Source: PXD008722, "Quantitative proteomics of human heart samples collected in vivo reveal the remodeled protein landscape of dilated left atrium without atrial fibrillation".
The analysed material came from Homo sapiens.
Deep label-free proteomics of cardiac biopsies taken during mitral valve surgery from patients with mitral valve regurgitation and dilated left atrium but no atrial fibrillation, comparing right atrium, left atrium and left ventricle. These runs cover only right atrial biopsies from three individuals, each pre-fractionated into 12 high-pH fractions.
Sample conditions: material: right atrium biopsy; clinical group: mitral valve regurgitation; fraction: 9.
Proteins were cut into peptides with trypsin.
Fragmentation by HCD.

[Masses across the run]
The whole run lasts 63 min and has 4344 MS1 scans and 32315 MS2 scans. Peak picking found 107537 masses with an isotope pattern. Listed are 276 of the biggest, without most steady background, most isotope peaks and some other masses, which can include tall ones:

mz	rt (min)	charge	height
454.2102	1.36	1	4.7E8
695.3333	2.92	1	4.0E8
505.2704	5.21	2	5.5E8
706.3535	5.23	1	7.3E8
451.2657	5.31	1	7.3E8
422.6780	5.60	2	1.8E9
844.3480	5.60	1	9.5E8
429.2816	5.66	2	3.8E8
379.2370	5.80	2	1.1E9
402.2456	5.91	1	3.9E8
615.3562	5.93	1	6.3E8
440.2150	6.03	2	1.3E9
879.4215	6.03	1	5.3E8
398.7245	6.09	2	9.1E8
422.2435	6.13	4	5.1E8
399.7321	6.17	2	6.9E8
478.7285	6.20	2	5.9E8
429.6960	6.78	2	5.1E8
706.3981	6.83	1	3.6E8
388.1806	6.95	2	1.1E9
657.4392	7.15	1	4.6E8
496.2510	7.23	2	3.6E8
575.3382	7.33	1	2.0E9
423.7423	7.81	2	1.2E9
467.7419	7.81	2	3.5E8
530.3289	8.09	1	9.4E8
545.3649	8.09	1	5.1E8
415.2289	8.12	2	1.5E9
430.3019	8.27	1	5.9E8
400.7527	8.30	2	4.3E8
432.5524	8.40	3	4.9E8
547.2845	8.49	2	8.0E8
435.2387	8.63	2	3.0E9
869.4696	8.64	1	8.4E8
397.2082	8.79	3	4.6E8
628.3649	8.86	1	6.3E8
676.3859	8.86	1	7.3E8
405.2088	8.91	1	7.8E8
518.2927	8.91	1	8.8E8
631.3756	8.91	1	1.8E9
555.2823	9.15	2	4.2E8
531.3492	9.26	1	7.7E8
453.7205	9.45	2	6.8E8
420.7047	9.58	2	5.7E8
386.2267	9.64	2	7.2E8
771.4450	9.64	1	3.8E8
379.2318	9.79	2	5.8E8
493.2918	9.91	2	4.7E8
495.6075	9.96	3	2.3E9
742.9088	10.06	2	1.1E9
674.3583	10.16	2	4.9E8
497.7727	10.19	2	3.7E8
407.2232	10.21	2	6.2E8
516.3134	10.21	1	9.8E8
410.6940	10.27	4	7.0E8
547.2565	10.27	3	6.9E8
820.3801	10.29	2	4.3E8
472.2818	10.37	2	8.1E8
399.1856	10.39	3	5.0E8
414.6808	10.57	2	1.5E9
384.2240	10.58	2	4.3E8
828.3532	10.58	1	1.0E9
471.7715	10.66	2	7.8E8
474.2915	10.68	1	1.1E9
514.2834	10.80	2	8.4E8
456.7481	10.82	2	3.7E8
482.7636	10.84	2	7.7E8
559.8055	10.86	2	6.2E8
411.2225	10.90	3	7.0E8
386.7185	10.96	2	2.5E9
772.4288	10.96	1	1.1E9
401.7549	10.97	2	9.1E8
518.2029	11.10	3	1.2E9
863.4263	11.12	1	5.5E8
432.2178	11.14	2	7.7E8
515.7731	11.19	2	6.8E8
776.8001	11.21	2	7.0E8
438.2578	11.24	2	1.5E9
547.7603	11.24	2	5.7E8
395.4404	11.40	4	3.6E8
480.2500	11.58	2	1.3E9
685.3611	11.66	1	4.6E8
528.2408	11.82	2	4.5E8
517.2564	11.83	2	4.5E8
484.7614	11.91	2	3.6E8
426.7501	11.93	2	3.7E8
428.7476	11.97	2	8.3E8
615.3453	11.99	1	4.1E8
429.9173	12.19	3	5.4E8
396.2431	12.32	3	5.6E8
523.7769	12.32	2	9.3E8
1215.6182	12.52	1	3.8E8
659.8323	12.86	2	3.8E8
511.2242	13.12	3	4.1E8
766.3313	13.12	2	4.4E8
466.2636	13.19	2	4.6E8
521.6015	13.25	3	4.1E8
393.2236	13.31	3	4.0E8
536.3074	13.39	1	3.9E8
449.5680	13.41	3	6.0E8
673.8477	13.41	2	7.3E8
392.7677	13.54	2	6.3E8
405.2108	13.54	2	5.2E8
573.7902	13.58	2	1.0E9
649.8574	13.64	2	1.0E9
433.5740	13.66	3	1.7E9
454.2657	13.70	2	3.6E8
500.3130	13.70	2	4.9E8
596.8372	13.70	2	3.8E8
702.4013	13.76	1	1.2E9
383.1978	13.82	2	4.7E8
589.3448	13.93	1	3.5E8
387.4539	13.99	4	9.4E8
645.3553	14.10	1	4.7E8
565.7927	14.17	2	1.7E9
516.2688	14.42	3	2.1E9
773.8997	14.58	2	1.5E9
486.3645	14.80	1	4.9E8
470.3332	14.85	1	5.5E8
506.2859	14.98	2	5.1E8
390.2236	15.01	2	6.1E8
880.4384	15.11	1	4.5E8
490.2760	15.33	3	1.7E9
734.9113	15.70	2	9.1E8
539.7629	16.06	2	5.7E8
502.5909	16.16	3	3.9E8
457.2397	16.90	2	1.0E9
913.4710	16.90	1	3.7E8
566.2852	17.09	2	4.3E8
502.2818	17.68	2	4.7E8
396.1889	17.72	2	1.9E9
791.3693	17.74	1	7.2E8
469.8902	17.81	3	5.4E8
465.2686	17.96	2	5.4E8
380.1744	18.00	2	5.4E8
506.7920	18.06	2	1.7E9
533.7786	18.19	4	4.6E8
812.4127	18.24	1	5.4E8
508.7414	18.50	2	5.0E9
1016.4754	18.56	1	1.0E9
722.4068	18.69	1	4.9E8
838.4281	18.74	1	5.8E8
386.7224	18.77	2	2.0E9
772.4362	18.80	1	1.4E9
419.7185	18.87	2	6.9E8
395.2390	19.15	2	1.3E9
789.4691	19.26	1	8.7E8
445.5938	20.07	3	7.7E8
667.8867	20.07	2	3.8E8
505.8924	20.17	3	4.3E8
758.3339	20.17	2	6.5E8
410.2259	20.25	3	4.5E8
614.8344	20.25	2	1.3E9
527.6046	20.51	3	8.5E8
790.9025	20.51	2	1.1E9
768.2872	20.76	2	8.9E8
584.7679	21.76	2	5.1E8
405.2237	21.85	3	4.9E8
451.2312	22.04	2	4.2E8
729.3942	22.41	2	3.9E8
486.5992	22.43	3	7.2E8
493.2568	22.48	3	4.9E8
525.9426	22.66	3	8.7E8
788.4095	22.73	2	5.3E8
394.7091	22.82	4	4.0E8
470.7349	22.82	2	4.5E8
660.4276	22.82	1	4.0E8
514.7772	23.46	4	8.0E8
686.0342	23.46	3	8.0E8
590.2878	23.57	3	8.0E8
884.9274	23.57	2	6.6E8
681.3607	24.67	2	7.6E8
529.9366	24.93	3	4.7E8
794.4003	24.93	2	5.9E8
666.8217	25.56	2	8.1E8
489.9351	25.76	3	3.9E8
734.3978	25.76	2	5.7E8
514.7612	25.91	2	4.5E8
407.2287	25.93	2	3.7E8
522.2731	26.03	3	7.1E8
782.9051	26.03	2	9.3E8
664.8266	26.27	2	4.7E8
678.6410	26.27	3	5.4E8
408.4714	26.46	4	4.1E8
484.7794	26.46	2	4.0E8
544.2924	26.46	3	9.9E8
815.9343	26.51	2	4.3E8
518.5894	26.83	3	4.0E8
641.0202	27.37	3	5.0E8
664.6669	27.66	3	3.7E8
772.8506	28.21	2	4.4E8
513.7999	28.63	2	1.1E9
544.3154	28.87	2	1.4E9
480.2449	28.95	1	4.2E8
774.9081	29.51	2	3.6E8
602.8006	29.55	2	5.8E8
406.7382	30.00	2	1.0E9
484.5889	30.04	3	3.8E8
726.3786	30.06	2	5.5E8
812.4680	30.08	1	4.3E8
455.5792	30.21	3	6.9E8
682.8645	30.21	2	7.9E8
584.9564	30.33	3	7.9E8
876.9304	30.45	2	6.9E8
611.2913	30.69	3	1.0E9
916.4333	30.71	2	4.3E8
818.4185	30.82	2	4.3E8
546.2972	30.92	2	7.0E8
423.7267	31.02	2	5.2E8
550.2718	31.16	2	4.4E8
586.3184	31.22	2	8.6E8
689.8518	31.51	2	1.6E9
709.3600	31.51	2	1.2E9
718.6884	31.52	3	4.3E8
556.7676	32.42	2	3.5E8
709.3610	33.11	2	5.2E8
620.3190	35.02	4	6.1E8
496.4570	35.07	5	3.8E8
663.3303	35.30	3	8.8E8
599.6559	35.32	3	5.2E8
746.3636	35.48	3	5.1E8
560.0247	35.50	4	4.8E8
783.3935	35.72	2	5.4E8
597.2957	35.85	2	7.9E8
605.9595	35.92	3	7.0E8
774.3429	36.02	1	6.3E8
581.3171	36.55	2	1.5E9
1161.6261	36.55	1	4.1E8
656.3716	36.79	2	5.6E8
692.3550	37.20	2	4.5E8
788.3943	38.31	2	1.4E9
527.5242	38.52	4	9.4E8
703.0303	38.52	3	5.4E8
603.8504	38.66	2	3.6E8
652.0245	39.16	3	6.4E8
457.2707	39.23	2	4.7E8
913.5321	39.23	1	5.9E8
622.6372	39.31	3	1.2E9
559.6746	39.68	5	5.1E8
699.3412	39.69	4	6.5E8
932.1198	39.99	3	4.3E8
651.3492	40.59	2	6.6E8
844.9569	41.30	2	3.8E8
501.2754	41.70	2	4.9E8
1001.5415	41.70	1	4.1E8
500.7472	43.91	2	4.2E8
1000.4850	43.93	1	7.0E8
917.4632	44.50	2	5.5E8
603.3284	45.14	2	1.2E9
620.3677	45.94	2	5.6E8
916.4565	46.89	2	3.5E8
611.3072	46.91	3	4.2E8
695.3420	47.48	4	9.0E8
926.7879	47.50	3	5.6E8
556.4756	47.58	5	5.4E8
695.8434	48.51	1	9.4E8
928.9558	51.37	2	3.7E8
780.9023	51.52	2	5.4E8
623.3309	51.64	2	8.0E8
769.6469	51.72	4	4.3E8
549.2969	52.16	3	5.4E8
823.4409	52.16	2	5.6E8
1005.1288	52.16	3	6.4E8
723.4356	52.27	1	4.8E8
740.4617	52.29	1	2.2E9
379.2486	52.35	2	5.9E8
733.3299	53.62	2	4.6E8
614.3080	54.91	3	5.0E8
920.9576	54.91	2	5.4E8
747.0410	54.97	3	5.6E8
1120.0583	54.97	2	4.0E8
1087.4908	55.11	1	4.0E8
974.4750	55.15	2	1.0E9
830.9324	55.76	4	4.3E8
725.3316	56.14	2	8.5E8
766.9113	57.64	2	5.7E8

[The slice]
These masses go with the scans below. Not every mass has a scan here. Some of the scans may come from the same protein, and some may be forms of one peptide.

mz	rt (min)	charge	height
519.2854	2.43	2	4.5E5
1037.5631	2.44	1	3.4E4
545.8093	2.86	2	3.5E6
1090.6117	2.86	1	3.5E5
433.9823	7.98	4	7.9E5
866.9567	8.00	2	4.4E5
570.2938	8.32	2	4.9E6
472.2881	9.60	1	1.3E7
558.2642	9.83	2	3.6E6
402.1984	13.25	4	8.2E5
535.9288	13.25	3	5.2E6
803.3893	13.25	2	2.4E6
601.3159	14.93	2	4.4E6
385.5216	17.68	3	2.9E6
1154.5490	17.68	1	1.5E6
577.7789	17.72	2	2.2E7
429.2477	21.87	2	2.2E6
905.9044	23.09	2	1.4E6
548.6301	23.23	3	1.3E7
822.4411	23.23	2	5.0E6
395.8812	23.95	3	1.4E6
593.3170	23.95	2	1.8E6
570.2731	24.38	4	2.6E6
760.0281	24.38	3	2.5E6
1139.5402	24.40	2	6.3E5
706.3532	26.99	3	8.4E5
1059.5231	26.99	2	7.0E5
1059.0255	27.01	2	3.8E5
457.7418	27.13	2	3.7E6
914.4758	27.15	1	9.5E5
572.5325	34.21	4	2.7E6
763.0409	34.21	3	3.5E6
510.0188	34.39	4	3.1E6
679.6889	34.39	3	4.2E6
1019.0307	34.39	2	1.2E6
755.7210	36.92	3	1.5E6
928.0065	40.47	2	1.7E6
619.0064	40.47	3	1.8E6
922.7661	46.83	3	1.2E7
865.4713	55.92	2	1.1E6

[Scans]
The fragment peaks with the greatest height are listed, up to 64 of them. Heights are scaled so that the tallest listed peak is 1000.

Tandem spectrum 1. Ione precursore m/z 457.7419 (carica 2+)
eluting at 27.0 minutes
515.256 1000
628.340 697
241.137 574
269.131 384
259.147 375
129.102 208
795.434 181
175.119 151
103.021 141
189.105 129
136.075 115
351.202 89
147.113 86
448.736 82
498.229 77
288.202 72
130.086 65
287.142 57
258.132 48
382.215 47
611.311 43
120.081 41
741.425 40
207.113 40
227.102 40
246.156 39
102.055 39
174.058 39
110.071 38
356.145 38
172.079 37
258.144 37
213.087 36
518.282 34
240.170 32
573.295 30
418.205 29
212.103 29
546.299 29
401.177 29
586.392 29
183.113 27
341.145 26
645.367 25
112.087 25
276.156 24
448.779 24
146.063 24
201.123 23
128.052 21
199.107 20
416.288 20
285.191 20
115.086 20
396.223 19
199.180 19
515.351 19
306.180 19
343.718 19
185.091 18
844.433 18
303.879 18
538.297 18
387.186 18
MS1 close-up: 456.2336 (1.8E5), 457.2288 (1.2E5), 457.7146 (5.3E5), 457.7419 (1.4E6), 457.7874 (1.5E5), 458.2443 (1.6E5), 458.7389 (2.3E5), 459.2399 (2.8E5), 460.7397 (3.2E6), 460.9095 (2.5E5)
Possible identities:
1. [+42.0106]-MINPELR [98%]
Assigned peaks: 102.055 E immonium | 112.087 R-NH3 immonium | 146.063 a1 | 174.058 b1 | 175.119 y1 | 259.147 a2 | 269.131 b2-H2O | 287.142 b2 | 288.202 y2 | 341.145 int. NPE | 448.736 parent-H2O(2+) | 611.311 y5-NH3 | 628.340 y5 | 741.425 y6

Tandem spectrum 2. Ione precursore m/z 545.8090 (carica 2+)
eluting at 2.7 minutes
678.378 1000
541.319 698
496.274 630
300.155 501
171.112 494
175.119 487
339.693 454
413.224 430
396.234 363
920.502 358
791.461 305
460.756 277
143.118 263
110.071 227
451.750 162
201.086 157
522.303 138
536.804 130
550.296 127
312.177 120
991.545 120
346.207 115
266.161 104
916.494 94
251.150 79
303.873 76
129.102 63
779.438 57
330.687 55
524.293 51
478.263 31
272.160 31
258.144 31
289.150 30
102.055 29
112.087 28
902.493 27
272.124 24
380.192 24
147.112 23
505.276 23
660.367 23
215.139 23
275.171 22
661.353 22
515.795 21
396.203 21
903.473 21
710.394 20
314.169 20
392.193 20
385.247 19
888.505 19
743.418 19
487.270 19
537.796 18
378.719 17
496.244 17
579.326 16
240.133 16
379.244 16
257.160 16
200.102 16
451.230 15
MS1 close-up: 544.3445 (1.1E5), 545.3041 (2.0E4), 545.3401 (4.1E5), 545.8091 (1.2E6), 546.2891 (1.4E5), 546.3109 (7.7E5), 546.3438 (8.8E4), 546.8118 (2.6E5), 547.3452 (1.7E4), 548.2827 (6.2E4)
Possible identities:
1. VAELHKTHR [99%]
Assigned peaks: 102.055 E immonium | 110.071 H immonium | 112.087 R-NH3 immonium | 143.118 a2 | 171.112 b2 | 175.119 y1 | 201.086 int. AE | 251.150 int. LH | 266.161 int. HK | 272.160 a3 | 300.155 b3 | 312.177 y2 | 314.169 int. AEL | 330.687 y5-H2O(2+) | 339.693 y5(2+) | 379.244 int. LHK | 380.192 int. ELH | 396.234 y6(2+) | 413.224 y3 | 451.230 int. AELH | 451.750 y7-H2O(2+) | 460.756 y7(2+) | 487.270 y8-H2O(2+) | 496.274 y8(2+) | 522.303 a5 | 524.293 y4-NH3 | 536.804 parent-H2O(2+) | 541.319 y4 | 550.296 b5 | 660.367 y5-H2O | 661.353 y5-NH3 | 678.378 y5 | 779.438 b7 | 791.461 y6 | 888.505 a8 | 902.493 y7-H2O | 903.473 y7-NH3 | 916.494 b8 | 920.502 y7 | 991.545 y8

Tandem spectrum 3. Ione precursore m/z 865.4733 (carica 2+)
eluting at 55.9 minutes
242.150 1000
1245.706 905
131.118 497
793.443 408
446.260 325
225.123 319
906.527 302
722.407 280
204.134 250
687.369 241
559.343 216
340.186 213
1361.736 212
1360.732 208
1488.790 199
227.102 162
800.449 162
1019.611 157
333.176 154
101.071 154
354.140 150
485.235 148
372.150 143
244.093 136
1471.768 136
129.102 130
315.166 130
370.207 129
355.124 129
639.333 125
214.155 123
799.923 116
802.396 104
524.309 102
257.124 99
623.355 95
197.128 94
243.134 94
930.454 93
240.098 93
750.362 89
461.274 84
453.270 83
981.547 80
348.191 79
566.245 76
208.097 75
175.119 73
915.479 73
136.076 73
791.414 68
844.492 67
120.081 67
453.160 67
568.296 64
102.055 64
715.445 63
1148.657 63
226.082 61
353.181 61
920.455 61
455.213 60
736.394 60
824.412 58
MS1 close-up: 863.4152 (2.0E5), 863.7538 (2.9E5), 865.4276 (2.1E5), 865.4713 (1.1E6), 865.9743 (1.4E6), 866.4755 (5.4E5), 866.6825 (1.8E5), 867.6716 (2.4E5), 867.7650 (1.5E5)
Possible identities:
1. IQQDPELLAYILEGK [99%]
Assigned peaks: 101.071 Q immonium | 102.055 E immonium | 129.102 y1-H2O | 136.076 Y immonium | 204.134 y2 | 214.155 a2 | 225.123 b2-NH3 | 227.102 int. PE | 242.150 b2 | 243.134 int. EL | 244.093 int. QD | 257.124 int. QQ | 315.166 y3-H2O | 333.176 y3 | 340.186 int. PEL | 348.191 int. LAY | 353.181 b3-NH3 | 370.207 b3 | 372.150 int. QQD | 446.260 y4 | 453.270 int. PELL | 455.213 int. DPEL | 461.274 int. LLAY | 485.235 b4 | 524.309 int. PELLA | 559.343 y5 | 623.355 y11(2+) | 687.369 int. PELLAY | 722.407 y6 | 793.443 y7 | 799.923 y14-H2O(2+) | 824.412 b7 | 906.527 y8 | 1019.611 y9 | 1148.657 y10 | 1245.706 y11 | 1360.732 y12 | 1361.736 y12 M+1 | 1471.768 y13-NH3 | 1488.790 y13

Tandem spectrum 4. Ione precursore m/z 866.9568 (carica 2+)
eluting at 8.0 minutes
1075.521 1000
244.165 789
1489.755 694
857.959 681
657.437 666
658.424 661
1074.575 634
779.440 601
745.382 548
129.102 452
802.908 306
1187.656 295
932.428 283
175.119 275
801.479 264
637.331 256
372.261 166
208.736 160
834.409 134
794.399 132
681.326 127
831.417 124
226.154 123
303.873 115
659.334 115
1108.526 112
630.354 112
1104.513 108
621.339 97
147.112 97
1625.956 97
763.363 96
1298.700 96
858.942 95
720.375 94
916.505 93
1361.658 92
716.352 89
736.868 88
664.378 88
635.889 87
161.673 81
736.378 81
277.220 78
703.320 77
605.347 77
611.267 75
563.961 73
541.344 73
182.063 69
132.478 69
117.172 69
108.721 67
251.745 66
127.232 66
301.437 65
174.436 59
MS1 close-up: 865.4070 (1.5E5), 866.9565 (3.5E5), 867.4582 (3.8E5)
Possible identities:
1. KDSSQLGTDATKEKPK [99%]
Assigned peaks: 129.102 y1-H2O | 147.112 y1 | 226.154 y2-H2O | 244.165 y2 | 372.261 y3 | 659.334 b6 | 681.326 b13(2+) | 716.352 b7 | 736.378 b14-H2O(2+) | 736.868 b14-NH3(2+) | 745.382 b14(2+) | 794.399 y15-NH3(2+) | 801.479 y7 | 802.908 y15(2+) | 857.959 parent-H2O(2+) | 916.505 y8 | 932.428 b9 | 1074.575 y10 | 1104.513 b11 | 1187.656 y11 | 1298.700 y12-NH3 | 1361.658 b13 | 1489.755 b14

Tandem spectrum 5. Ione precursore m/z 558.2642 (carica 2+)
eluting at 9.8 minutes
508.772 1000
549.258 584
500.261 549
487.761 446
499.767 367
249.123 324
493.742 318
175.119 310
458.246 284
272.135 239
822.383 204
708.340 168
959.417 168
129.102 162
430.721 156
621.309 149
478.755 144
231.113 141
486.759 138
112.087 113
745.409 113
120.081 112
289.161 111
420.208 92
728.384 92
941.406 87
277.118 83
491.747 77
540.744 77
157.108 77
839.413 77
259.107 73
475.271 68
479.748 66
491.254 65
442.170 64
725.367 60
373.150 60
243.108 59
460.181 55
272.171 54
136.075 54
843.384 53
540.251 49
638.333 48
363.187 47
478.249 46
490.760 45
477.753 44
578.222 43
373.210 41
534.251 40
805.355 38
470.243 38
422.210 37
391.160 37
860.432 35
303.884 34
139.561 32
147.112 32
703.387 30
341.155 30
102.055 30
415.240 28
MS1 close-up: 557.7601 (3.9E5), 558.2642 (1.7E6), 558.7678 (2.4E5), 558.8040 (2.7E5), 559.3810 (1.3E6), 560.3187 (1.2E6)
Possible identities:
1. EFNSYGSRR [99%]
Assigned peaks: 102.055 a1 | 112.087 R-NH3 immonium | 120.081 F immonium | 136.075 Y immonium | 157.108 y1-H2O | 175.119 y1 | 249.123 a2 | 259.107 b2-H2O | 277.118 b2 | 363.187 y6(2+) | 373.150 b3-H2O | 391.160 b3 | 420.208 y7(2+) | 458.246 y4-NH3 | 460.181 b4-H2O | 475.271 y4 | 493.742 y8(2+) | 549.258 parent-H2O(2+) | 621.309 y5-NH3 | 638.333 y5 | 708.340 y6-NH3 | 725.367 y6 | 822.383 y7-NH3 | 839.413 y7 | 941.406 b8

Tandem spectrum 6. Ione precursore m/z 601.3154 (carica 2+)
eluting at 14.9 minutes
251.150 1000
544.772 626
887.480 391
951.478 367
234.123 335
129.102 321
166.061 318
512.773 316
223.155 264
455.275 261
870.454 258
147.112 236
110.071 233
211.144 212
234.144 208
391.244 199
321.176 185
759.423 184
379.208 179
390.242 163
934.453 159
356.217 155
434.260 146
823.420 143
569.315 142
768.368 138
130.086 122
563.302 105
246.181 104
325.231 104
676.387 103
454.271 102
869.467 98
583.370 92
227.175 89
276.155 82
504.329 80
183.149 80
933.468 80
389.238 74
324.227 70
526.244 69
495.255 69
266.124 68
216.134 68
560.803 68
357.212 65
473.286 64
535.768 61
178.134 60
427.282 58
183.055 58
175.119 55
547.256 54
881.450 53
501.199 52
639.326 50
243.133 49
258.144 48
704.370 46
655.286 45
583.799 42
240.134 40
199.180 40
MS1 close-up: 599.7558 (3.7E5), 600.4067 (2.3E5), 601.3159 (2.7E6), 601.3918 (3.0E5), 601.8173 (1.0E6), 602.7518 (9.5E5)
Possible identities:
1. LHQM[+15.9949]IELSSK [99%]
Assigned peaks: 110.071 H immonium | 129.102 y1-H2O | 130.086 y1-NH3 | 147.112 y1 | 216.134 y2-H2O | 223.155 a2 | 234.144 y2 | 243.133 int. IE | 251.150 b2 | 266.124 int. HQ | 321.176 y3 | 356.217 int. IEL | 379.208 b3 | 434.260 y4 | 512.773 y9-CH4SO(2+) | 526.244 b4 | 535.768 y9-H2O(2+) | 544.772 y9(2+) | 563.302 y5 | 569.315 parent-CH4SO(2+) | 639.326 b5 | 676.387 y6 | 704.370 b6-CH4SO | 759.423 y7-CH4SO | 768.368 b6 | 823.420 y7 | 881.450 b7 | 887.480 y8-CH4SO | 933.468 y8-H2O | 934.453 y8-NH3 | 951.478 y8

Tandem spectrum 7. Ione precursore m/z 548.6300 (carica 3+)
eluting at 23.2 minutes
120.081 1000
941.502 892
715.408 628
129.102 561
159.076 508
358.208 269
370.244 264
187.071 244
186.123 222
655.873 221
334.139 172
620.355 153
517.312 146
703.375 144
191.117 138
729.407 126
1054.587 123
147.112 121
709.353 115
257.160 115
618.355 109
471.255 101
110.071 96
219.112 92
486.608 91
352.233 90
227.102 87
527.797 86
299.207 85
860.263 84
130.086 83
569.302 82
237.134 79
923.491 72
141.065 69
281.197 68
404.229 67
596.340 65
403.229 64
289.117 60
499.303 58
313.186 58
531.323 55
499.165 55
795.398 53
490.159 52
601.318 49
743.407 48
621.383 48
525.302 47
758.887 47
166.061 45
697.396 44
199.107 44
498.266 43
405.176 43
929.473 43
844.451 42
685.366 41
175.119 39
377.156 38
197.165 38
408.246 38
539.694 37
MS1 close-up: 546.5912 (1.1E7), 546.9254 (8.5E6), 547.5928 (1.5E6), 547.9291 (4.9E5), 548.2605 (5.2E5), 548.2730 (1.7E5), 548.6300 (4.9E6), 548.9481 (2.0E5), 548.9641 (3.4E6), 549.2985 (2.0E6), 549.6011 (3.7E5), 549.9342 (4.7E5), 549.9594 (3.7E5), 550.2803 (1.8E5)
Possible identities:
1. DAFAGKLPEPSKNAAK [99%]
Assigned peaks: 120.081 F immonium | 129.102 y1-H2O | 130.086 y1-NH3 | 147.112 y1 | 159.076 a2 | 186.123 int. GK | 187.071 b2 | 191.117 int. AF-CO | 199.107 int. PE-CO | 219.112 int. AF | 227.102 int. PE | 257.160 int. AGK | 299.207 int. GKL | 313.186 int. PSK | 334.139 b3 | 358.208 y7(2+) | 370.244 int. AGKL | 403.229 y4 | 404.229 int. FAGK | 405.176 b4 | 471.255 y9(2+) | 486.608 y14(3+) | 498.266 int. PSKNA | 527.797 y10(2+) | 531.323 y5 | 569.302 int. PSKNAA | 618.355 y6 | 620.355 y12(2+) | 655.873 y13(2+) | 685.366 b7-H2O | 697.396 y7-H2O | 703.375 b7 | 715.408 y7 | 729.407 y14(2+) | 844.451 y8 | 923.491 y9-H2O | 929.473 b9 | 941.502 y9 | 1054.587 y10

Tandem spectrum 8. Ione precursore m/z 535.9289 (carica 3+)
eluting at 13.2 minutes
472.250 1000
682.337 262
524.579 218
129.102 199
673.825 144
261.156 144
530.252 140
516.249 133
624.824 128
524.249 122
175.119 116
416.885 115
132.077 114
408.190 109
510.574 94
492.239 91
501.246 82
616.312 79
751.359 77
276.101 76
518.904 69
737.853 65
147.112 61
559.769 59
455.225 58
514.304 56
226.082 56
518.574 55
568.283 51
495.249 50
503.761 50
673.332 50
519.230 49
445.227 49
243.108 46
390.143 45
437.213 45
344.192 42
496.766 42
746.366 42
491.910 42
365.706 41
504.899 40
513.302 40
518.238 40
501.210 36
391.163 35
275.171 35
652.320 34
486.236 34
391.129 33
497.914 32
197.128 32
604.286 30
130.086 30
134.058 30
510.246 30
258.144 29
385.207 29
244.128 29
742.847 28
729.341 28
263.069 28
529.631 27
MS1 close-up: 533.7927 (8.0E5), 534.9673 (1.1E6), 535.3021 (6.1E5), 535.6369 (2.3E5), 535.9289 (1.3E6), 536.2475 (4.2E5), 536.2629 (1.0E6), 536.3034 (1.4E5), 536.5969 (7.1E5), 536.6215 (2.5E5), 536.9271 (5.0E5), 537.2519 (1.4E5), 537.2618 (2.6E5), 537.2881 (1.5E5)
Possible identities:
1. NQDLEFERNRER [99%]
Assigned peaks: 175.119 y1 | 226.082 b2-NH3 | 243.108 b2 | 365.706 y5(2+) | 416.885 y9(3+) | 455.225 y10(3+) | 495.249 y7-NH3(2+) | 497.914 y11(3+) | 503.761 y7(2+) | 530.252 parent-NH3(3+) | 559.769 y8-NH3(2+) | 568.283 y8(2+) | 616.312 y9-NH3(2+) | 624.824 y9(2+) | 673.332 y10-H2O(2+) | 673.825 y10-NH3(2+) | 682.337 y10(2+) | 737.853 y11-NH3(2+) | 746.366 y11(2+)

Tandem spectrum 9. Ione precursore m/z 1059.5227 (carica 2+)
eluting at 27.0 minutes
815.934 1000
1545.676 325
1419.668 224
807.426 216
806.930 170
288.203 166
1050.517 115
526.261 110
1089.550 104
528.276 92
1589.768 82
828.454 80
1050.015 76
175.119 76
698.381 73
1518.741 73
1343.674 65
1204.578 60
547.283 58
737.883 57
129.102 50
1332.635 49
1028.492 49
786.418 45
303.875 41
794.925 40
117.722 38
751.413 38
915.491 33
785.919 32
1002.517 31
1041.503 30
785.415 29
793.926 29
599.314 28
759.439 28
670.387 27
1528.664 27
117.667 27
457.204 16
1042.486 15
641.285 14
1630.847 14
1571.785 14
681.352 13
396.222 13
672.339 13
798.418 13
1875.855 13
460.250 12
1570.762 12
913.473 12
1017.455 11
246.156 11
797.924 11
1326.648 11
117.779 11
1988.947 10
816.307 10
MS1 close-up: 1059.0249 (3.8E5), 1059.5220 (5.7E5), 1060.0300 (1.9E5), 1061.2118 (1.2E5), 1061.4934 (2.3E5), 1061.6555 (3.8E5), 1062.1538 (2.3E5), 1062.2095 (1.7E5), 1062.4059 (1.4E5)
Possible identities:
1. KLGNDAVSQDSSSPALSGVER picked at isotope +1 [90%]
Assigned peaks: 175.119 y1 | 396.222 b4-NH3 | 460.250 y4 | 528.276 b5 | 547.283 y5 | 599.314 b6 | 670.387 a7 | 681.352 b7-NH3 | 698.381 b7 | 785.415 b8 | 786.418 b8 M+1 | 828.454 y8 | 913.473 b9 | 915.491 y9 | 1002.517 y10 | 1028.492 b10 | 1050.015 parent-H2O(2+) | 1050.517 parent-NH3(2+) | 1089.550 y11 | 1204.578 y12 | 1332.635 y13 | 1419.668 y14 | 1518.741 y15 | 1570.762 b16 | 1589.768 y16 | 1875.855 y19 | 1988.947 y20

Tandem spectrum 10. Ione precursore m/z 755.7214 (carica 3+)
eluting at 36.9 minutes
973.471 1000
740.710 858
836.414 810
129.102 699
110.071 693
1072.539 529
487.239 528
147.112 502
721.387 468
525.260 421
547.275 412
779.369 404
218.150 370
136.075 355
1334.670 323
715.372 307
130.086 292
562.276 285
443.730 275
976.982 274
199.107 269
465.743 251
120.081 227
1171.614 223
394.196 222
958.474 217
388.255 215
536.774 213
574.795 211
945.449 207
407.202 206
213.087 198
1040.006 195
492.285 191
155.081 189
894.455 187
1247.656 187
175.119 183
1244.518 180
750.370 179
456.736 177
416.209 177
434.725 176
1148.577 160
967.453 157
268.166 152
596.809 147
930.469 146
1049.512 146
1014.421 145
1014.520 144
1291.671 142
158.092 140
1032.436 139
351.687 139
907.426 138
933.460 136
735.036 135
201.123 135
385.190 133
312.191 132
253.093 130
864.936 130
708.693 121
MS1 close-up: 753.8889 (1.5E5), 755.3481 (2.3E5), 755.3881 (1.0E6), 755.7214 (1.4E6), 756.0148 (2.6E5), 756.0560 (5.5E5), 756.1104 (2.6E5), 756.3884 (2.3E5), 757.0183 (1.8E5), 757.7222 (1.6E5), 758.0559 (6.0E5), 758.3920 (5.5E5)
Possible identities: not identified

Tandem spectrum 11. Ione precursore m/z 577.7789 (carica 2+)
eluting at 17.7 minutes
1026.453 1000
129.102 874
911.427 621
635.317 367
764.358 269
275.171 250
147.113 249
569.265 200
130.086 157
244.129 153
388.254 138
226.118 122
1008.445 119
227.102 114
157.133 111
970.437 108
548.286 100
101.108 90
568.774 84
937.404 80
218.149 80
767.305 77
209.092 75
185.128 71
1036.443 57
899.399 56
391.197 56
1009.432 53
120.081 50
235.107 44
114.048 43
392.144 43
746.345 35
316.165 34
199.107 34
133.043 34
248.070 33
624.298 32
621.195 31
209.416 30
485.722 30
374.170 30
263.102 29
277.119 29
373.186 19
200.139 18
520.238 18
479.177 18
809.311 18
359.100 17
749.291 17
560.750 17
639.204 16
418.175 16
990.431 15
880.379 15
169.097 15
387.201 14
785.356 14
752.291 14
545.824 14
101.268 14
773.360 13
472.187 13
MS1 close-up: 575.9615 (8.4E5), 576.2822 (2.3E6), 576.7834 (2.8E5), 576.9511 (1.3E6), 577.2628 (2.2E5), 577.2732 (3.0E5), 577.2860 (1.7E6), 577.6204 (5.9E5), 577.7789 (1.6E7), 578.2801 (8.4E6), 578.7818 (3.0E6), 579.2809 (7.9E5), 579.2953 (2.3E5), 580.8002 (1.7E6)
Possible identities:
1. KDFESC[+57.0215]LGAK [99%]
Assigned peaks: 101.108 a1 | 120.081 F immonium | 129.102 y1-H2O | 130.086 y1-NH3 | 133.043 C(cam) immonium | 147.113 y1 | 200.139 y2-H2O | 218.149 y2 | 226.118 b2-H2O | 227.102 b2-NH3 | 235.107 int. DF-CO | 244.129 b2 | 248.070 int. SC[+57.0215] | 263.102 int. DF | 275.171 y3 | 277.119 int. FE | 373.186 b3-H2O | 374.170 b3-NH3 | 388.254 y4 | 391.197 b3 | 392.144 int. DFE | 418.175 int. SC[+57.0215]LG | 479.177 int. DFES | 520.238 b4 | 548.286 y5 | 568.774 parent-H2O(2+) | 569.265 parent-NH3(2+) | 635.317 y6 | 746.345 y7-H2O | 749.291 b6-H2O | 764.358 y7 | 767.305 b6 | 880.379 b7 | 911.427 y8 | 937.404 b8 | 990.431 b9-H2O | 1008.445 b9 | 1009.432 y9-NH3 | 1026.453 y9

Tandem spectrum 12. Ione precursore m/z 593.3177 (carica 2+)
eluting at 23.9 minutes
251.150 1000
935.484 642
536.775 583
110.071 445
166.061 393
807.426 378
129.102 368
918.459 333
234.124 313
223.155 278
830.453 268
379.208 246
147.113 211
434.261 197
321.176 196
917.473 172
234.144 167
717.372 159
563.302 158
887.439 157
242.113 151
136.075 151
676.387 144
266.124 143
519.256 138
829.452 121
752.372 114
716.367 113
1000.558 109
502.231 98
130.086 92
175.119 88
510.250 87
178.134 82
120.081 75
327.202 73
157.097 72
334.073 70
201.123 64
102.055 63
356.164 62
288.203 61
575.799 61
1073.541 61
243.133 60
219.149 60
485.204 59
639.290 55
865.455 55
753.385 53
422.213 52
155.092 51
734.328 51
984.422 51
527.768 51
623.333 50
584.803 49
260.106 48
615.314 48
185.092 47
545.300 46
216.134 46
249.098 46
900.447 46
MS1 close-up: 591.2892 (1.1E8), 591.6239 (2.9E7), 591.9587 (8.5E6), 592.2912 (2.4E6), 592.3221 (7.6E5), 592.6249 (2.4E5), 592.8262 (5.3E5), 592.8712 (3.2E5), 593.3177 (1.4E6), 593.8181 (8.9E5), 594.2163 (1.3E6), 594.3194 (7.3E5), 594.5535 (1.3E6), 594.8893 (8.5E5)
Relative to scan 6, this peptide measures about 16.00 Da lighter. The peaks in common include that scan's b2, b3, y1, y2, y3, y4, y5 and y6. Moved by the same mass: scan 6's b4 to 510.250, b5 to 623.333, b6 to 752.372, b7 to 865.455, y7 to 807.426.
Possible identities:
1. LHQMIELSSK [99%]
Assigned peaks: 102.055 E immonium | 110.071 H immonium | 129.102 y1-H2O | 130.086 y1-NH3 | 147.113 y1 | 201.123 int. LS | 216.134 y2-H2O | 223.155 a2 | 234.144 y2 | 243.133 int. IE | 251.150 b2 | 260.106 int. QM | 266.124 int. HQ | 321.176 y3 | 379.208 b3 | 434.261 y4 | 502.231 int. QMIE | 510.250 b4 | 527.768 y9-H2O(2+) | 536.775 y9(2+) | 563.302 y5 | 584.803 parent-NH3(2+) | 623.333 b5 | 676.387 y6 | 752.372 b6 | 807.426 y7 | 865.455 b7 | 917.473 y8-H2O | 918.459 y8-NH3 | 935.484 y8

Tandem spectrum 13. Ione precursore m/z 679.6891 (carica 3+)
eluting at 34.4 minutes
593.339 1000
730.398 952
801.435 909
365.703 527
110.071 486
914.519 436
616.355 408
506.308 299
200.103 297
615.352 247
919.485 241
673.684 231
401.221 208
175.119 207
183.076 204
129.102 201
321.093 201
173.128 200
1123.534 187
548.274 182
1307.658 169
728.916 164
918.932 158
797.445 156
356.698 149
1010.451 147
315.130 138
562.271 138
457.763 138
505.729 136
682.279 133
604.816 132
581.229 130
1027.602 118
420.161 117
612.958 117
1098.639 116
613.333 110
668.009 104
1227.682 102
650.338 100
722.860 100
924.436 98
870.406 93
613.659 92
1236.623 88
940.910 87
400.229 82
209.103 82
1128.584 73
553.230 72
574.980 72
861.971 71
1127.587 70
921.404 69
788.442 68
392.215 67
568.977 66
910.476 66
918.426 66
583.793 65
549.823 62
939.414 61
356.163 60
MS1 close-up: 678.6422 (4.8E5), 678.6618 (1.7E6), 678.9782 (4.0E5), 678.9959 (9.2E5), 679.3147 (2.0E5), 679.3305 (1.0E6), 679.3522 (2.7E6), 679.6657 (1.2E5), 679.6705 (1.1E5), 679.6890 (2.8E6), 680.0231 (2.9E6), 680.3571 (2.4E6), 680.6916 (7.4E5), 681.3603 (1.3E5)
Possible identities:
1. AQDEHTKEALLAHSFLAR [99%]
Assigned peaks: 110.071 H immonium | 175.119 y1 | 183.076 b2-NH3 | 200.103 b2 | 209.103 int. AH | 315.130 b3 | 356.698 y6-H2O(2+) | 365.703 y6(2+) | 392.215 y7-H2O(2+) | 401.221 y7(2+) | 457.763 y8(2+) | 505.729 b9(2+) | 506.308 y4 | 549.823 y10(2+) | 562.271 b10(2+) | 574.980 y15(3+) | 581.229 b5 | 593.339 y5 | 673.684 parent-H2O(3+) | 682.279 b6 | 722.860 b13(2+) | 728.916 y13(2+) | 730.398 y6 | 788.442 y14-H2O(2+) | 797.445 y14(2+) | 801.435 y7 | 861.971 y15(2+) | 910.476 y16-H2O(2+) | 914.519 y8 | 919.485 y16(2+) | 921.404 b8-H2O | 939.414 b8 | 1010.451 b9 | 1027.602 y9 | 1098.639 y10 | 1123.534 b10 | 1227.682 y11 | 1236.623 b11 | 1307.658 b12

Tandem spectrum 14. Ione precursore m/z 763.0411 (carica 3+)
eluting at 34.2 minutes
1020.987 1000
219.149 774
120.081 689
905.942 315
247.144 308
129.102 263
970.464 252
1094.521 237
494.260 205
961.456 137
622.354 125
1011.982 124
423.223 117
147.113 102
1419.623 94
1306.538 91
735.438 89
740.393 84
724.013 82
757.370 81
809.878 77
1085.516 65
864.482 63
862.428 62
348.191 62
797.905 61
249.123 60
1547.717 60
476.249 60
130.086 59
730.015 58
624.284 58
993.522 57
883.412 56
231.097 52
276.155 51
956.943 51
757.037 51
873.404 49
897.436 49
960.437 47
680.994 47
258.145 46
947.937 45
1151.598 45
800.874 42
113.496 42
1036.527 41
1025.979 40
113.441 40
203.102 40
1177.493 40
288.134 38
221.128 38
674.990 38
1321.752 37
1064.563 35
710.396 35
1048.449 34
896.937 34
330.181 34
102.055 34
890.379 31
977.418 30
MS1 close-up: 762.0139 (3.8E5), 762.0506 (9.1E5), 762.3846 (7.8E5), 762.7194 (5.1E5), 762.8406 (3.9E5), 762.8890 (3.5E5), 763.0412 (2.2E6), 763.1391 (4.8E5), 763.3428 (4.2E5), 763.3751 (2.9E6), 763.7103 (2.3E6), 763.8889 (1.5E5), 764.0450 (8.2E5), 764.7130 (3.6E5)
Possible identities:
1. VFTESEDRTASAEEIKAFEK [99%]
Assigned peaks: 102.055 E immonium | 120.081 F immonium | 129.102 y1-H2O | 130.086 y1-NH3 | 147.113 y1 | 203.102 int. TE-CO | 219.149 a2 | 221.128 int. FT-CO | 231.097 int. TE | 247.144 b2 | 249.123 int. FT | 258.145 y2-H2O | 276.155 y2 | 330.181 b3-H2O | 348.191 b3 | 423.223 y3 | 476.249 y4-H2O | 494.260 y4 | 622.354 y5 | 680.994 y18(3+) | 730.015 y19(3+) | 735.438 y6 | 740.393 y13(2+) | 757.037 parent-H2O(3+) | 757.370 parent-NH3(3+) | 797.905 y14(2+) | 862.428 y15(2+) | 864.482 y7 | 896.937 y16-H2O(2+) | 897.436 b16(2+) | 905.942 y16(2+) | 961.456 y17-H2O(2+) | 970.464 y17(2+) | 993.522 y8 | 1011.982 y18-H2O(2+) | 1020.987 y18(2+) | 1048.449 b9-NH3 | 1064.563 y9 | 1085.516 y19-H2O(2+) | 1094.521 y19(2+) | 1151.598 y10

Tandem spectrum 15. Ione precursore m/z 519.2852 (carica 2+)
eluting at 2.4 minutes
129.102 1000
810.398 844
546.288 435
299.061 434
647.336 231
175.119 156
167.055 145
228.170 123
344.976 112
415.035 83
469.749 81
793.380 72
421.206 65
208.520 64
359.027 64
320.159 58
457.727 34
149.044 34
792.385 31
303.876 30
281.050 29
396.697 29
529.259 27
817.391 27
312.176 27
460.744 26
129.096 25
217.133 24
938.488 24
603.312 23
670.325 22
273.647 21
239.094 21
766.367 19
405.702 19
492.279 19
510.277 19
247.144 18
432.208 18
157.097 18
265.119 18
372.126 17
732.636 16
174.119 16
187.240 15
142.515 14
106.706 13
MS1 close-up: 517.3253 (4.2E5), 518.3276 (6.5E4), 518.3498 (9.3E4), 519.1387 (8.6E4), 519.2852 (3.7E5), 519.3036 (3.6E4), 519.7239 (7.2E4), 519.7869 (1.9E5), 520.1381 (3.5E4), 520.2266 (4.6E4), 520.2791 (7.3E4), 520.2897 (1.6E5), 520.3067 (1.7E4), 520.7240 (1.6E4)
Possible identities:
1. VKYTPHHR [99%]
Assigned peaks: 175.119 y1 | 228.170 b2 | 265.119 int. YT | 273.647 y4(2+) | 312.176 y2 | 396.697 y6-H2O(2+) | 405.702 y6(2+) | 432.208 y3-NH3 | 460.744 y7-H2O(2+) | 469.749 y7(2+) | 492.279 b4 | 510.277 parent-H2O(2+) | 529.259 y4-NH3 | 546.288 y4 | 647.336 y5 | 792.385 y6-H2O | 810.398 y6 | 938.488 y7

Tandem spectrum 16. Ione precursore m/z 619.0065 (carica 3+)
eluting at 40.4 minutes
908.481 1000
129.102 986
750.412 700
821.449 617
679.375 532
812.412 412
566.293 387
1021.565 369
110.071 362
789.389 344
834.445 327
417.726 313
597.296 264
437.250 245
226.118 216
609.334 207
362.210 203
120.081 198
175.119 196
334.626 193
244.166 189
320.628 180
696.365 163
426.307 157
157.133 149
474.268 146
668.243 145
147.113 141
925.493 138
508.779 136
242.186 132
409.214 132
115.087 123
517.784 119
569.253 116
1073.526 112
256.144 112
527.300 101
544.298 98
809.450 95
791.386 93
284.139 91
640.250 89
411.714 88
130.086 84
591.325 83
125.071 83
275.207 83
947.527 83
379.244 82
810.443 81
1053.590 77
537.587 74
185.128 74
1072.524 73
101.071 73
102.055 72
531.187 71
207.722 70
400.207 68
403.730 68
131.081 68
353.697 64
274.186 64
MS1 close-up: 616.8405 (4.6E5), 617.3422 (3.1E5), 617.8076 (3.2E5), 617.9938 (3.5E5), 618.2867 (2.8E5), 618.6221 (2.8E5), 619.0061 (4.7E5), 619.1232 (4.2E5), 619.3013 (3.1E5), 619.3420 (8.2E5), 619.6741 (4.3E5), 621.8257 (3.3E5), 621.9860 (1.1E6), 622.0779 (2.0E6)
Possible identities:
1. KIHTEPQLSAALEYVR [99%]
Assigned peaks: 101.071 Q immonium | 102.055 E immonium | 110.071 H immonium | 157.133 int. AL-CO | 175.119 y1 | 185.128 int. AL | 226.118 int. PQ | 242.186 b2 | 274.186 y2 | 353.697 b6(2+) | 379.244 b3 | 409.214 b7-NH3(2+) | 417.726 b7(2+) | 437.250 y3 | 474.268 b8(2+) | 508.779 b9-H2O(2+) | 517.784 b9(2+) | 544.298 b10-H2O(2+) | 566.293 y4 | 591.325 b5-H2O | 609.334 b5 | 679.375 y5 | 750.412 y6 | 821.449 y7 | 834.445 b7 | 908.481 y8 | 947.527 b8 | 1021.565 y9

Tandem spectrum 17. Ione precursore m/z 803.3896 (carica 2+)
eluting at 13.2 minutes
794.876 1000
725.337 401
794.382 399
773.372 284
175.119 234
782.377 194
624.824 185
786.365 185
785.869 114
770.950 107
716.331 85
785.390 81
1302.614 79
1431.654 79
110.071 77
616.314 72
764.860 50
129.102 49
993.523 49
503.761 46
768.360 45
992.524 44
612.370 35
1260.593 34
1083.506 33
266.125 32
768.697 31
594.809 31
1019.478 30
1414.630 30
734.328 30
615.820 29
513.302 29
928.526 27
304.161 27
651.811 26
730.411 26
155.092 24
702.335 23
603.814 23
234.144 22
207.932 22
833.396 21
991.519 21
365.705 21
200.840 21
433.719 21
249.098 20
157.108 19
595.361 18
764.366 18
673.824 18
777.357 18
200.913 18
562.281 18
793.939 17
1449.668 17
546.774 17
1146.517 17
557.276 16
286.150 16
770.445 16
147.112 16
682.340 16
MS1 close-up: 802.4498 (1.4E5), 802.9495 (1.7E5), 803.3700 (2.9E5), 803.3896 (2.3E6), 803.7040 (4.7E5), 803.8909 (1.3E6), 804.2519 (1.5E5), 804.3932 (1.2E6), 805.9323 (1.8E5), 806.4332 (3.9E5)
Same neutral mass as scan 8, in a different charge state and at about the same time. The peaks in common include scan 8's y1, y7(2+), y9(2+) and y10(2+).
Possible identities:
1. NQDLEFERNRER [99%]
Assigned peaks: 157.108 y1-H2O | 175.119 y1 | 286.150 y2-H2O | 304.161 y2 | 503.761 y7(2+) | 557.276 y4-NH3 | 615.820 y9-H2O(2+) | 616.314 y9-NH3(2+) | 624.824 y9(2+) | 651.811 b10(2+) | 673.824 y10-NH3(2+) | 682.340 y10(2+) | 716.331 b11(2+) | 730.411 y5 | 794.382 parent-H2O(2+) | 794.876 parent-NH3(2+) | 1146.517 b9 | 1302.614 b10 | 1414.630 b11-NH3 | 1431.654 b11

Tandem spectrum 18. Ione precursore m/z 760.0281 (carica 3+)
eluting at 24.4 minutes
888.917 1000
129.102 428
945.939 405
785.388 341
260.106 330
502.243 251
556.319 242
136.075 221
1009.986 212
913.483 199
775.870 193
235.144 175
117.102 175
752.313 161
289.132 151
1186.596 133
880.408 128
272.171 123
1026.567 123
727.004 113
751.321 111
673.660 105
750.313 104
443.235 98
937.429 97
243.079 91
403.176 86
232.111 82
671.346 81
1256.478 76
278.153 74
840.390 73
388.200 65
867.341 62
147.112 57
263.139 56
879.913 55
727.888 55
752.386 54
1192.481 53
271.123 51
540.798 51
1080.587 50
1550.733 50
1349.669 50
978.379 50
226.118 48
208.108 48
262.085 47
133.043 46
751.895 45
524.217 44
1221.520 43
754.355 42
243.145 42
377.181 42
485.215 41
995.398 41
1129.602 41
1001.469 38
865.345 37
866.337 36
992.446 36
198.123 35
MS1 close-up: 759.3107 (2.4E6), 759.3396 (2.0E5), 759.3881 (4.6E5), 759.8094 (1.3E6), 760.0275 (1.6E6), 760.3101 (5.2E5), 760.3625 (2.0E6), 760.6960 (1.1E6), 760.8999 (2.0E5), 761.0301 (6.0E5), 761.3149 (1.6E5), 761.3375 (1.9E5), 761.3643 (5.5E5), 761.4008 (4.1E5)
Possible identities:
1. VC[+57.0215]KNPESNYC[+57.0215]LKNDLGNPR [99%]
Assigned peaks: 133.043 C(cam) immonium | 136.075 Y immonium | 232.111 a2 | 243.145 int. KN | 260.106 b2 | 272.171 y2 | 289.132 int. C[+57.0215]K | 388.200 b3 | 403.176 int. C[+57.0215]KN | 443.235 y4 | 485.215 b4-NH3 | 502.243 b4 | 556.319 y5 | 671.346 y6 | 673.660 y17(3+) | 727.004 y18(3+) | 754.355 parent-NH3(3+) | 775.870 y13(2+) | 785.388 y7 | 840.390 y14(2+) | 879.913 y15-H2O(2+) | 880.408 y15-NH3(2+) | 888.917 y15(2+) | 913.483 y8 | 937.429 y16-NH3(2+) | 945.939 y16(2+) | 1001.469 y17-NH3(2+) | 1009.986 y17(2+) | 1026.567 y9 | 1186.596 y10 | 1349.669 y11 | 1550.733 y13
Probably co-isolated: YVNM[+15.9949]QDPEMDMK, charge 2, m/z 758.81; its peaks: 147.112 y1 | 263.139 b2 | 278.153 y2 | 377.181 b3 | 524.217 b4 | 750.313 y6 | 865.345 y7

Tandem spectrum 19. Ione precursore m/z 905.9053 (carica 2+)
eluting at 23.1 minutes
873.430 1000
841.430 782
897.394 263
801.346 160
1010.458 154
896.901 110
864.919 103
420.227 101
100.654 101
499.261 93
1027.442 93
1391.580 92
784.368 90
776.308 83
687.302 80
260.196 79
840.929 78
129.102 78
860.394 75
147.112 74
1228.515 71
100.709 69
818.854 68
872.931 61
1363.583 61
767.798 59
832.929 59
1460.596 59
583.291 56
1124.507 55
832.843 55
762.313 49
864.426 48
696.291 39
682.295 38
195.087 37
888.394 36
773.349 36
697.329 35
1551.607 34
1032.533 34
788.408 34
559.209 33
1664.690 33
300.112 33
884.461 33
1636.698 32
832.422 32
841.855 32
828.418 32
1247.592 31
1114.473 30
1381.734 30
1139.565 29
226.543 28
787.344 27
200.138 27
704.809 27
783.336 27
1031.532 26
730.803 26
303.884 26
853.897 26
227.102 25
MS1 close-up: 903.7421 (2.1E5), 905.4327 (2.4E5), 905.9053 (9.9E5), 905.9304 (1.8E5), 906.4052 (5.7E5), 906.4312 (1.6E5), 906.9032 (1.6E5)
Possible identities:
1. C[+39.9949]RVC[+57.0215]KNPESNYC[+57.0215]LK [75%]
Assigned peaks: 129.102 y1-H2O | 147.112 y1 | 260.196 y2 | 300.112 b2 | 420.227 y3 | 559.209 b4 | 583.291 y4 | 687.302 b5 | 696.291 b11(2+) | 697.329 y5 | 767.798 b12-NH3(2+) | 773.349 a6 | 776.308 b12(2+) | 783.336 b6-H2O | 784.368 y6 | 801.346 b6 | 832.843 b13(2+) | 896.901 parent-H2O(2+) | 897.394 parent-NH3(2+) | 1010.458 y8 | 1027.442 b8 | 1114.473 b9 | 1124.507 y9 | 1228.515 b10 | 1363.583 a11 | 1391.580 b11 | 1551.607 b12 | 1636.698 a13 | 1664.690 b13

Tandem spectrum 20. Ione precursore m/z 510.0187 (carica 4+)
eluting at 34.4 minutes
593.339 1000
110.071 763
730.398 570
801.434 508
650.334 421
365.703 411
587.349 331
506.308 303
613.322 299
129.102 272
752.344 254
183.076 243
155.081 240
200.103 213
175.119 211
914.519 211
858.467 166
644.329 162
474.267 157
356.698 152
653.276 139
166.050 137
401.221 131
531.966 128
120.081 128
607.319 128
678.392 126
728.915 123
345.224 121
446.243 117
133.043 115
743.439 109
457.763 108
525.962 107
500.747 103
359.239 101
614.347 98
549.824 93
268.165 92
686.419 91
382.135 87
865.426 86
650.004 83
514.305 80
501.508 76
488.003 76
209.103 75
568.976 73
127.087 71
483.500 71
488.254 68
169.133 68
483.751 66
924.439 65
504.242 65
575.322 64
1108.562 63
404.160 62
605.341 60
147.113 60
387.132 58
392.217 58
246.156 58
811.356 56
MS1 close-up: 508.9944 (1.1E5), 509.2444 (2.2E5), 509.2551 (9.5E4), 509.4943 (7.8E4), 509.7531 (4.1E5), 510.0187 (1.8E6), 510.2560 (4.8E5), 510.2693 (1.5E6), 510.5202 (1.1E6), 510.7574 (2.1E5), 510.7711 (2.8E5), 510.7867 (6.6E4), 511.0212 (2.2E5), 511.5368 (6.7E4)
The same neutral mass as scan 13, in a different charge state and at about the same time. The peaks in common include scan 13's y6, y6(2+), y7, y7(2+), y8, y8(2+), y10(2+) and y13(2+).
Possible identities:
1. AQDEHTKEALLAHSFLAR [99%]
Assigned peaks: 110.071 H immonium | 120.081 F immonium | 175.119 y1 | 183.076 b2-NH3 | 200.103 b2 | 209.103 int. AH | 246.156 y2 | 356.698 y6-H2O(2+) | 359.239 y3 | 365.703 y6(2+) | 382.135 int. DEH | 392.217 y7-H2O(2+) | 401.221 y7(2+) | 457.763 y8(2+) | 506.308 y4 | 514.305 y9(2+) | 531.966 y14(3+) | 549.824 y10(2+) | 593.339 y5 | 605.341 y11-H2O(2+) | 613.322 y16(3+) | 614.347 y11(2+) | 678.392 y12(2+) | 728.915 y13(2+) | 730.398 y6 | 801.434 y7 | 914.519 y8

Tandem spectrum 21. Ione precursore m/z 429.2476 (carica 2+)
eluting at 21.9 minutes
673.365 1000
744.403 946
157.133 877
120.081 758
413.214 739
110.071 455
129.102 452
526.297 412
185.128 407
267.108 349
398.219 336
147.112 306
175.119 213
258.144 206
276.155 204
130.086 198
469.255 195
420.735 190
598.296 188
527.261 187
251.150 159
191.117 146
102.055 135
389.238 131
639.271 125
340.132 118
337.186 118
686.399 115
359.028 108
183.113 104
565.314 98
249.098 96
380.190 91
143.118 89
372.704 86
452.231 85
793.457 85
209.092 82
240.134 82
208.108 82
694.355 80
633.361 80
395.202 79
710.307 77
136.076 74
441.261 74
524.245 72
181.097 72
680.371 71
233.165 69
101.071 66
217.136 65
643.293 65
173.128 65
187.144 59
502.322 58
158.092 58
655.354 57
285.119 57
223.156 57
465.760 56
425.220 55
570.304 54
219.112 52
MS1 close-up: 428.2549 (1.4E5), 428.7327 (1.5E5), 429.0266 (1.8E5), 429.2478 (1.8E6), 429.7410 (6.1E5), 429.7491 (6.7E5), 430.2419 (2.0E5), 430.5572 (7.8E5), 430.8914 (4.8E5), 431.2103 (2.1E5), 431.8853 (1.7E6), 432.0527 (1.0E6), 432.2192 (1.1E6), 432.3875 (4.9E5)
Possible identities:
1. LAFLHEK [99%]
Assigned peaks: 102.055 E immonium | 110.071 H immonium | 120.081 F immonium | 129.102 y1-H2O | 130.086 y1-NH3 | 147.112 y1 | 157.133 a2 | 185.128 b2 | 191.117 int. AF-CO | 219.112 int. AF | 223.156 int. LH-CO | 249.098 int. HE-H2O | 251.150 int. LH | 258.144 y2-H2O | 267.108 int. HE | 276.155 y2 | 337.186 y5(2+) | 372.704 y6(2+) | 380.190 int. LHE | 395.202 y3-H2O | 398.219 int. FLH | 413.214 y3 | 420.735 parent-NH3(2+) | 469.255 int. AFLH | 526.297 y4 | 527.261 int. FLHE | 655.354 y5-H2O | 673.365 y5 | 744.403 y6

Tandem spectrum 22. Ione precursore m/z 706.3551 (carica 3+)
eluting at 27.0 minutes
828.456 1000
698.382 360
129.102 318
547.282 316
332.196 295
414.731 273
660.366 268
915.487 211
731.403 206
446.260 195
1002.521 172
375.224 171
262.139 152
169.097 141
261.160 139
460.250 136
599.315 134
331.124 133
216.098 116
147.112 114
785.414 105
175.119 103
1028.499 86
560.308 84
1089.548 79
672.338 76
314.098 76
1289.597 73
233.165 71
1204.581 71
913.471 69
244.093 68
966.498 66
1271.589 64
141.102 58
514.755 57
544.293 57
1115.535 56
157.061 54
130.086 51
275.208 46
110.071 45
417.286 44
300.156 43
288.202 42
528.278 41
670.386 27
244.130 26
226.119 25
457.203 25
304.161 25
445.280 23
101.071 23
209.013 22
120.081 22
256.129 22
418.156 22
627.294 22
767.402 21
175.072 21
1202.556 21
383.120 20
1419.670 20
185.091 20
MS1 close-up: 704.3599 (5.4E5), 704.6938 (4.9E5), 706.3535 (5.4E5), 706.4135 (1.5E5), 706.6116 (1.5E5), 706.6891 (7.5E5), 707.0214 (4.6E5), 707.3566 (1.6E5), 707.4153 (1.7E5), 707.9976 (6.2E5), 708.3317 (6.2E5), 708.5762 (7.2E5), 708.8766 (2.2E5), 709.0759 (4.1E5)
Possible identities:
1. KLGNDAVSQDSSSPALSGVER [99%]
Assigned peaks: 101.071 Q immonium | 141.102 b3-H2O(2+) | 157.061 int. SS-H2O | 169.097 int. PA | 175.072 int. SS | 175.119 y1 | 185.091 int. SP | 216.098 int. SQ | 226.119 int. SGV-H2O | 244.093 int. QD | 244.130 int. SGV | 256.129 b5-NH3(2+) | 304.161 y2 | 331.124 int. SQD | 414.731 y8(2+) | 418.156 int. SQDS | 460.250 y4 | 514.755 b10(2+) | 528.278 b5 | 547.282 y5 | 599.315 b6 | 660.366 y6 | 670.386 a7 | 698.382 b7 | 731.403 y7 | 767.402 b8-H2O | 785.414 b8 | 828.456 y8 | 913.471 b9 | 915.487 y9 | 1002.521 y10 | 1028.499 b10 | 1089.548 y11 | 1115.535 b11 | 1202.556 b12 | 1204.581 y12 | 1271.589 b13-H2O | 1289.597 b13 | 1419.670 y14

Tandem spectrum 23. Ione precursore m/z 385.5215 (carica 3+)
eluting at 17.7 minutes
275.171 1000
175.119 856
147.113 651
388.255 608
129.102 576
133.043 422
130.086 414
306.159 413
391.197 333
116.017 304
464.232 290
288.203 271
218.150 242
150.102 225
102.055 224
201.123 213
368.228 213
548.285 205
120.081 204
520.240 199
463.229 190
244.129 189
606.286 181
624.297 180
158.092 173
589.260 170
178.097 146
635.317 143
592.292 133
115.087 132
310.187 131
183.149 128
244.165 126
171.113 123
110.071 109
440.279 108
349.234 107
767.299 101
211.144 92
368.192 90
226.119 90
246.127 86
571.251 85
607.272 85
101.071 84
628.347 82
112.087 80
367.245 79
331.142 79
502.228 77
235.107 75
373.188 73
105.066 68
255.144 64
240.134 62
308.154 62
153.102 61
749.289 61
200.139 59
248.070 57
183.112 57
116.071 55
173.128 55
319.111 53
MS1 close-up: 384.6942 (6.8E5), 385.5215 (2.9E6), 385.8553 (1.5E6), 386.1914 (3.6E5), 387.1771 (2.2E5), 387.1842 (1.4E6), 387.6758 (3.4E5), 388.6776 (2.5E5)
Same neutral mass as scan 11, at another charge and at about the same time. Recurring here: that scan's b4, b6, y1, y2, y3, y4, y5 and y6.
Possible identities:
1. KDFESC[+57.0215]LGAK [99%]
Assigned peaks: 102.055 E immonium | 120.081 F immonium | 129.102 y1-H2O | 130.086 y1-NH3 | 133.043 C(cam) immonium | 147.113 y1 | 171.113 int. LG | 200.139 y2-H2O | 201.123 y2-NH3 | 218.150 y2 | 226.119 b2-H2O | 244.129 b2 | 248.070 int. SC[+57.0215] | 275.171 y3 | 331.142 int. C[+57.0215]LG | 373.188 b3-H2O | 388.255 y4 | 391.197 b3 | 502.228 b4-H2O | 520.240 b4 | 548.285 y5 | 589.260 b5-H2O | 607.272 b5 | 635.317 y6 | 749.289 b6-H2O | 767.299 b6

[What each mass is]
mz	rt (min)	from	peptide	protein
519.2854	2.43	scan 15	VKYTPHHR	QARS1
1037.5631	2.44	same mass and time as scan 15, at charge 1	VKYTPHHR	QARS1
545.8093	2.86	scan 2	VAELHKTHR	EPB41L2
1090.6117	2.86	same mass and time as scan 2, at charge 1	VAELHKTHR	EPB41L2
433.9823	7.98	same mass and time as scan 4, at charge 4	KDSSQLGTDATKEKPK	EPB41L2
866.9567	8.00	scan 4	KDSSQLGTDATKEKPK	EPB41L2
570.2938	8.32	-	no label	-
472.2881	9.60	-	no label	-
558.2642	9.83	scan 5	EFNSYGSRR	ACO1
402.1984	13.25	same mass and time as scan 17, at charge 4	NQDLEFERNRER	ACO1
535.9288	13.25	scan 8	NQDLEFERNRER	ACO1
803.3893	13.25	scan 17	NQDLEFERNRER	ACO1
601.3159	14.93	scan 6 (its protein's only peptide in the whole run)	LHQM[+15.9949]IELSSK	HSPA12A (rests on one peptide)
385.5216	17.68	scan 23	KDFESC[+57.0215]LGAK	ACO1
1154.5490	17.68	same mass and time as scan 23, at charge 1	KDFESC[+57.0215]LGAK	ACO1
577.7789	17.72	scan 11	KDFESC[+57.0215]LGAK	ACO1
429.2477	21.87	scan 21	LAFLHEK	FASTKD5
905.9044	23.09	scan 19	C[+39.9949]RVC[+57.0215]KNPESNYC[+57.0215]LK (uncertain)	ADH1B, if the peptide is right
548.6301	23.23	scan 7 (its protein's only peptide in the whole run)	DAFAGKLPEPSKNAAK	KLHL41 (rests on one peptide)
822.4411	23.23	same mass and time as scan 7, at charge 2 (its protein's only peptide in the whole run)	DAFAGKLPEPSKNAAK	KLHL41 (rests on one peptide)
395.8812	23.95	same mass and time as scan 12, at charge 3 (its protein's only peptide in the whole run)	LHQMIELSSK	HSPA12A (rests on one peptide)
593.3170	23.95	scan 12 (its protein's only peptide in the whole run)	LHQMIELSSK	HSPA12A (rests on one peptide)
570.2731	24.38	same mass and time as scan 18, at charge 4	VC[+57.0215]KNPESNYC[+57.0215]LKNDLGNPR	ADH1B
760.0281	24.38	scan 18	VC[+57.0215]KNPESNYC[+57.0215]LKNDLGNPR	ADH1B
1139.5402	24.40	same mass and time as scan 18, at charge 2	VC[+57.0215]KNPESNYC[+57.0215]LKNDLGNPR	ADH1B
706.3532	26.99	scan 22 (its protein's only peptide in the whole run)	KLGNDAVSQDSSSPALSGVER	CARMIL1 (rests on one peptide)
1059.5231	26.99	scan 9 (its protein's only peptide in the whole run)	KLGNDAVSQDSSSPALSGVER picked at isotope +1	CARMIL1 (rests on one peptide)
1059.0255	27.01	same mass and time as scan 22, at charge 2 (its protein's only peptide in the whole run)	KLGNDAVSQDSSSPALSGVER	CARMIL1 (rests on one peptide)
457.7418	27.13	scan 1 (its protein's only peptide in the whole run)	[+42.0106]-MINPELR	CLEC2A (rests on one peptide)
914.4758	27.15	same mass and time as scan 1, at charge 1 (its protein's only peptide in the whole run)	[+42.0106]-MINPELR	CLEC2A (rests on one peptide)
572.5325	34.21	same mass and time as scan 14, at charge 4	VFTESEDRTASAEEIKAFEK	PLAA
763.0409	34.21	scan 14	VFTESEDRTASAEEIKAFEK	PLAA
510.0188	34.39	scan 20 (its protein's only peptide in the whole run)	AQDEHTKEALLAHSFLAR	TMEM143 (rests on one peptide)
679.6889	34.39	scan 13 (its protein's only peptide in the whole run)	AQDEHTKEALLAHSFLAR	TMEM143 (rests on one peptide)
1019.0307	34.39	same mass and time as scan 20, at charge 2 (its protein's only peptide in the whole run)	AQDEHTKEALLAHSFLAR	TMEM143 (rests on one peptide)
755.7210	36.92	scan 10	no label	-
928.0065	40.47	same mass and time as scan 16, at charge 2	KIHTEPQLSAALEYVR	QARS1
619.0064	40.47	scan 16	KIHTEPQLSAALEYVR	QARS1
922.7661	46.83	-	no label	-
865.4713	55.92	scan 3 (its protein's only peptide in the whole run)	IQQDPELLAYILEGK	FHIP2B (rests on one peptide)

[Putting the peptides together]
- Scans 2 and 4: 2 peptides of Band 4.1-like protein 2 (EPB41L2, O43491). These scans cover residues 13-28 and 375-383 of its 1005 residues.
- Scans 5, 8, 11, 17 and 23: 3 peptides of Cytoplasmic aconitate hydratase (ACO1, P21399). These scans cover residues 142-153, 387-396 and 705-713 of its 889 residues.
- Scans 15 and 16: 2 peptides of Glutamine--tRNA ligase (QARS1, P47897). These scans cover residues 80-95 and 420-427 of its 775 residues.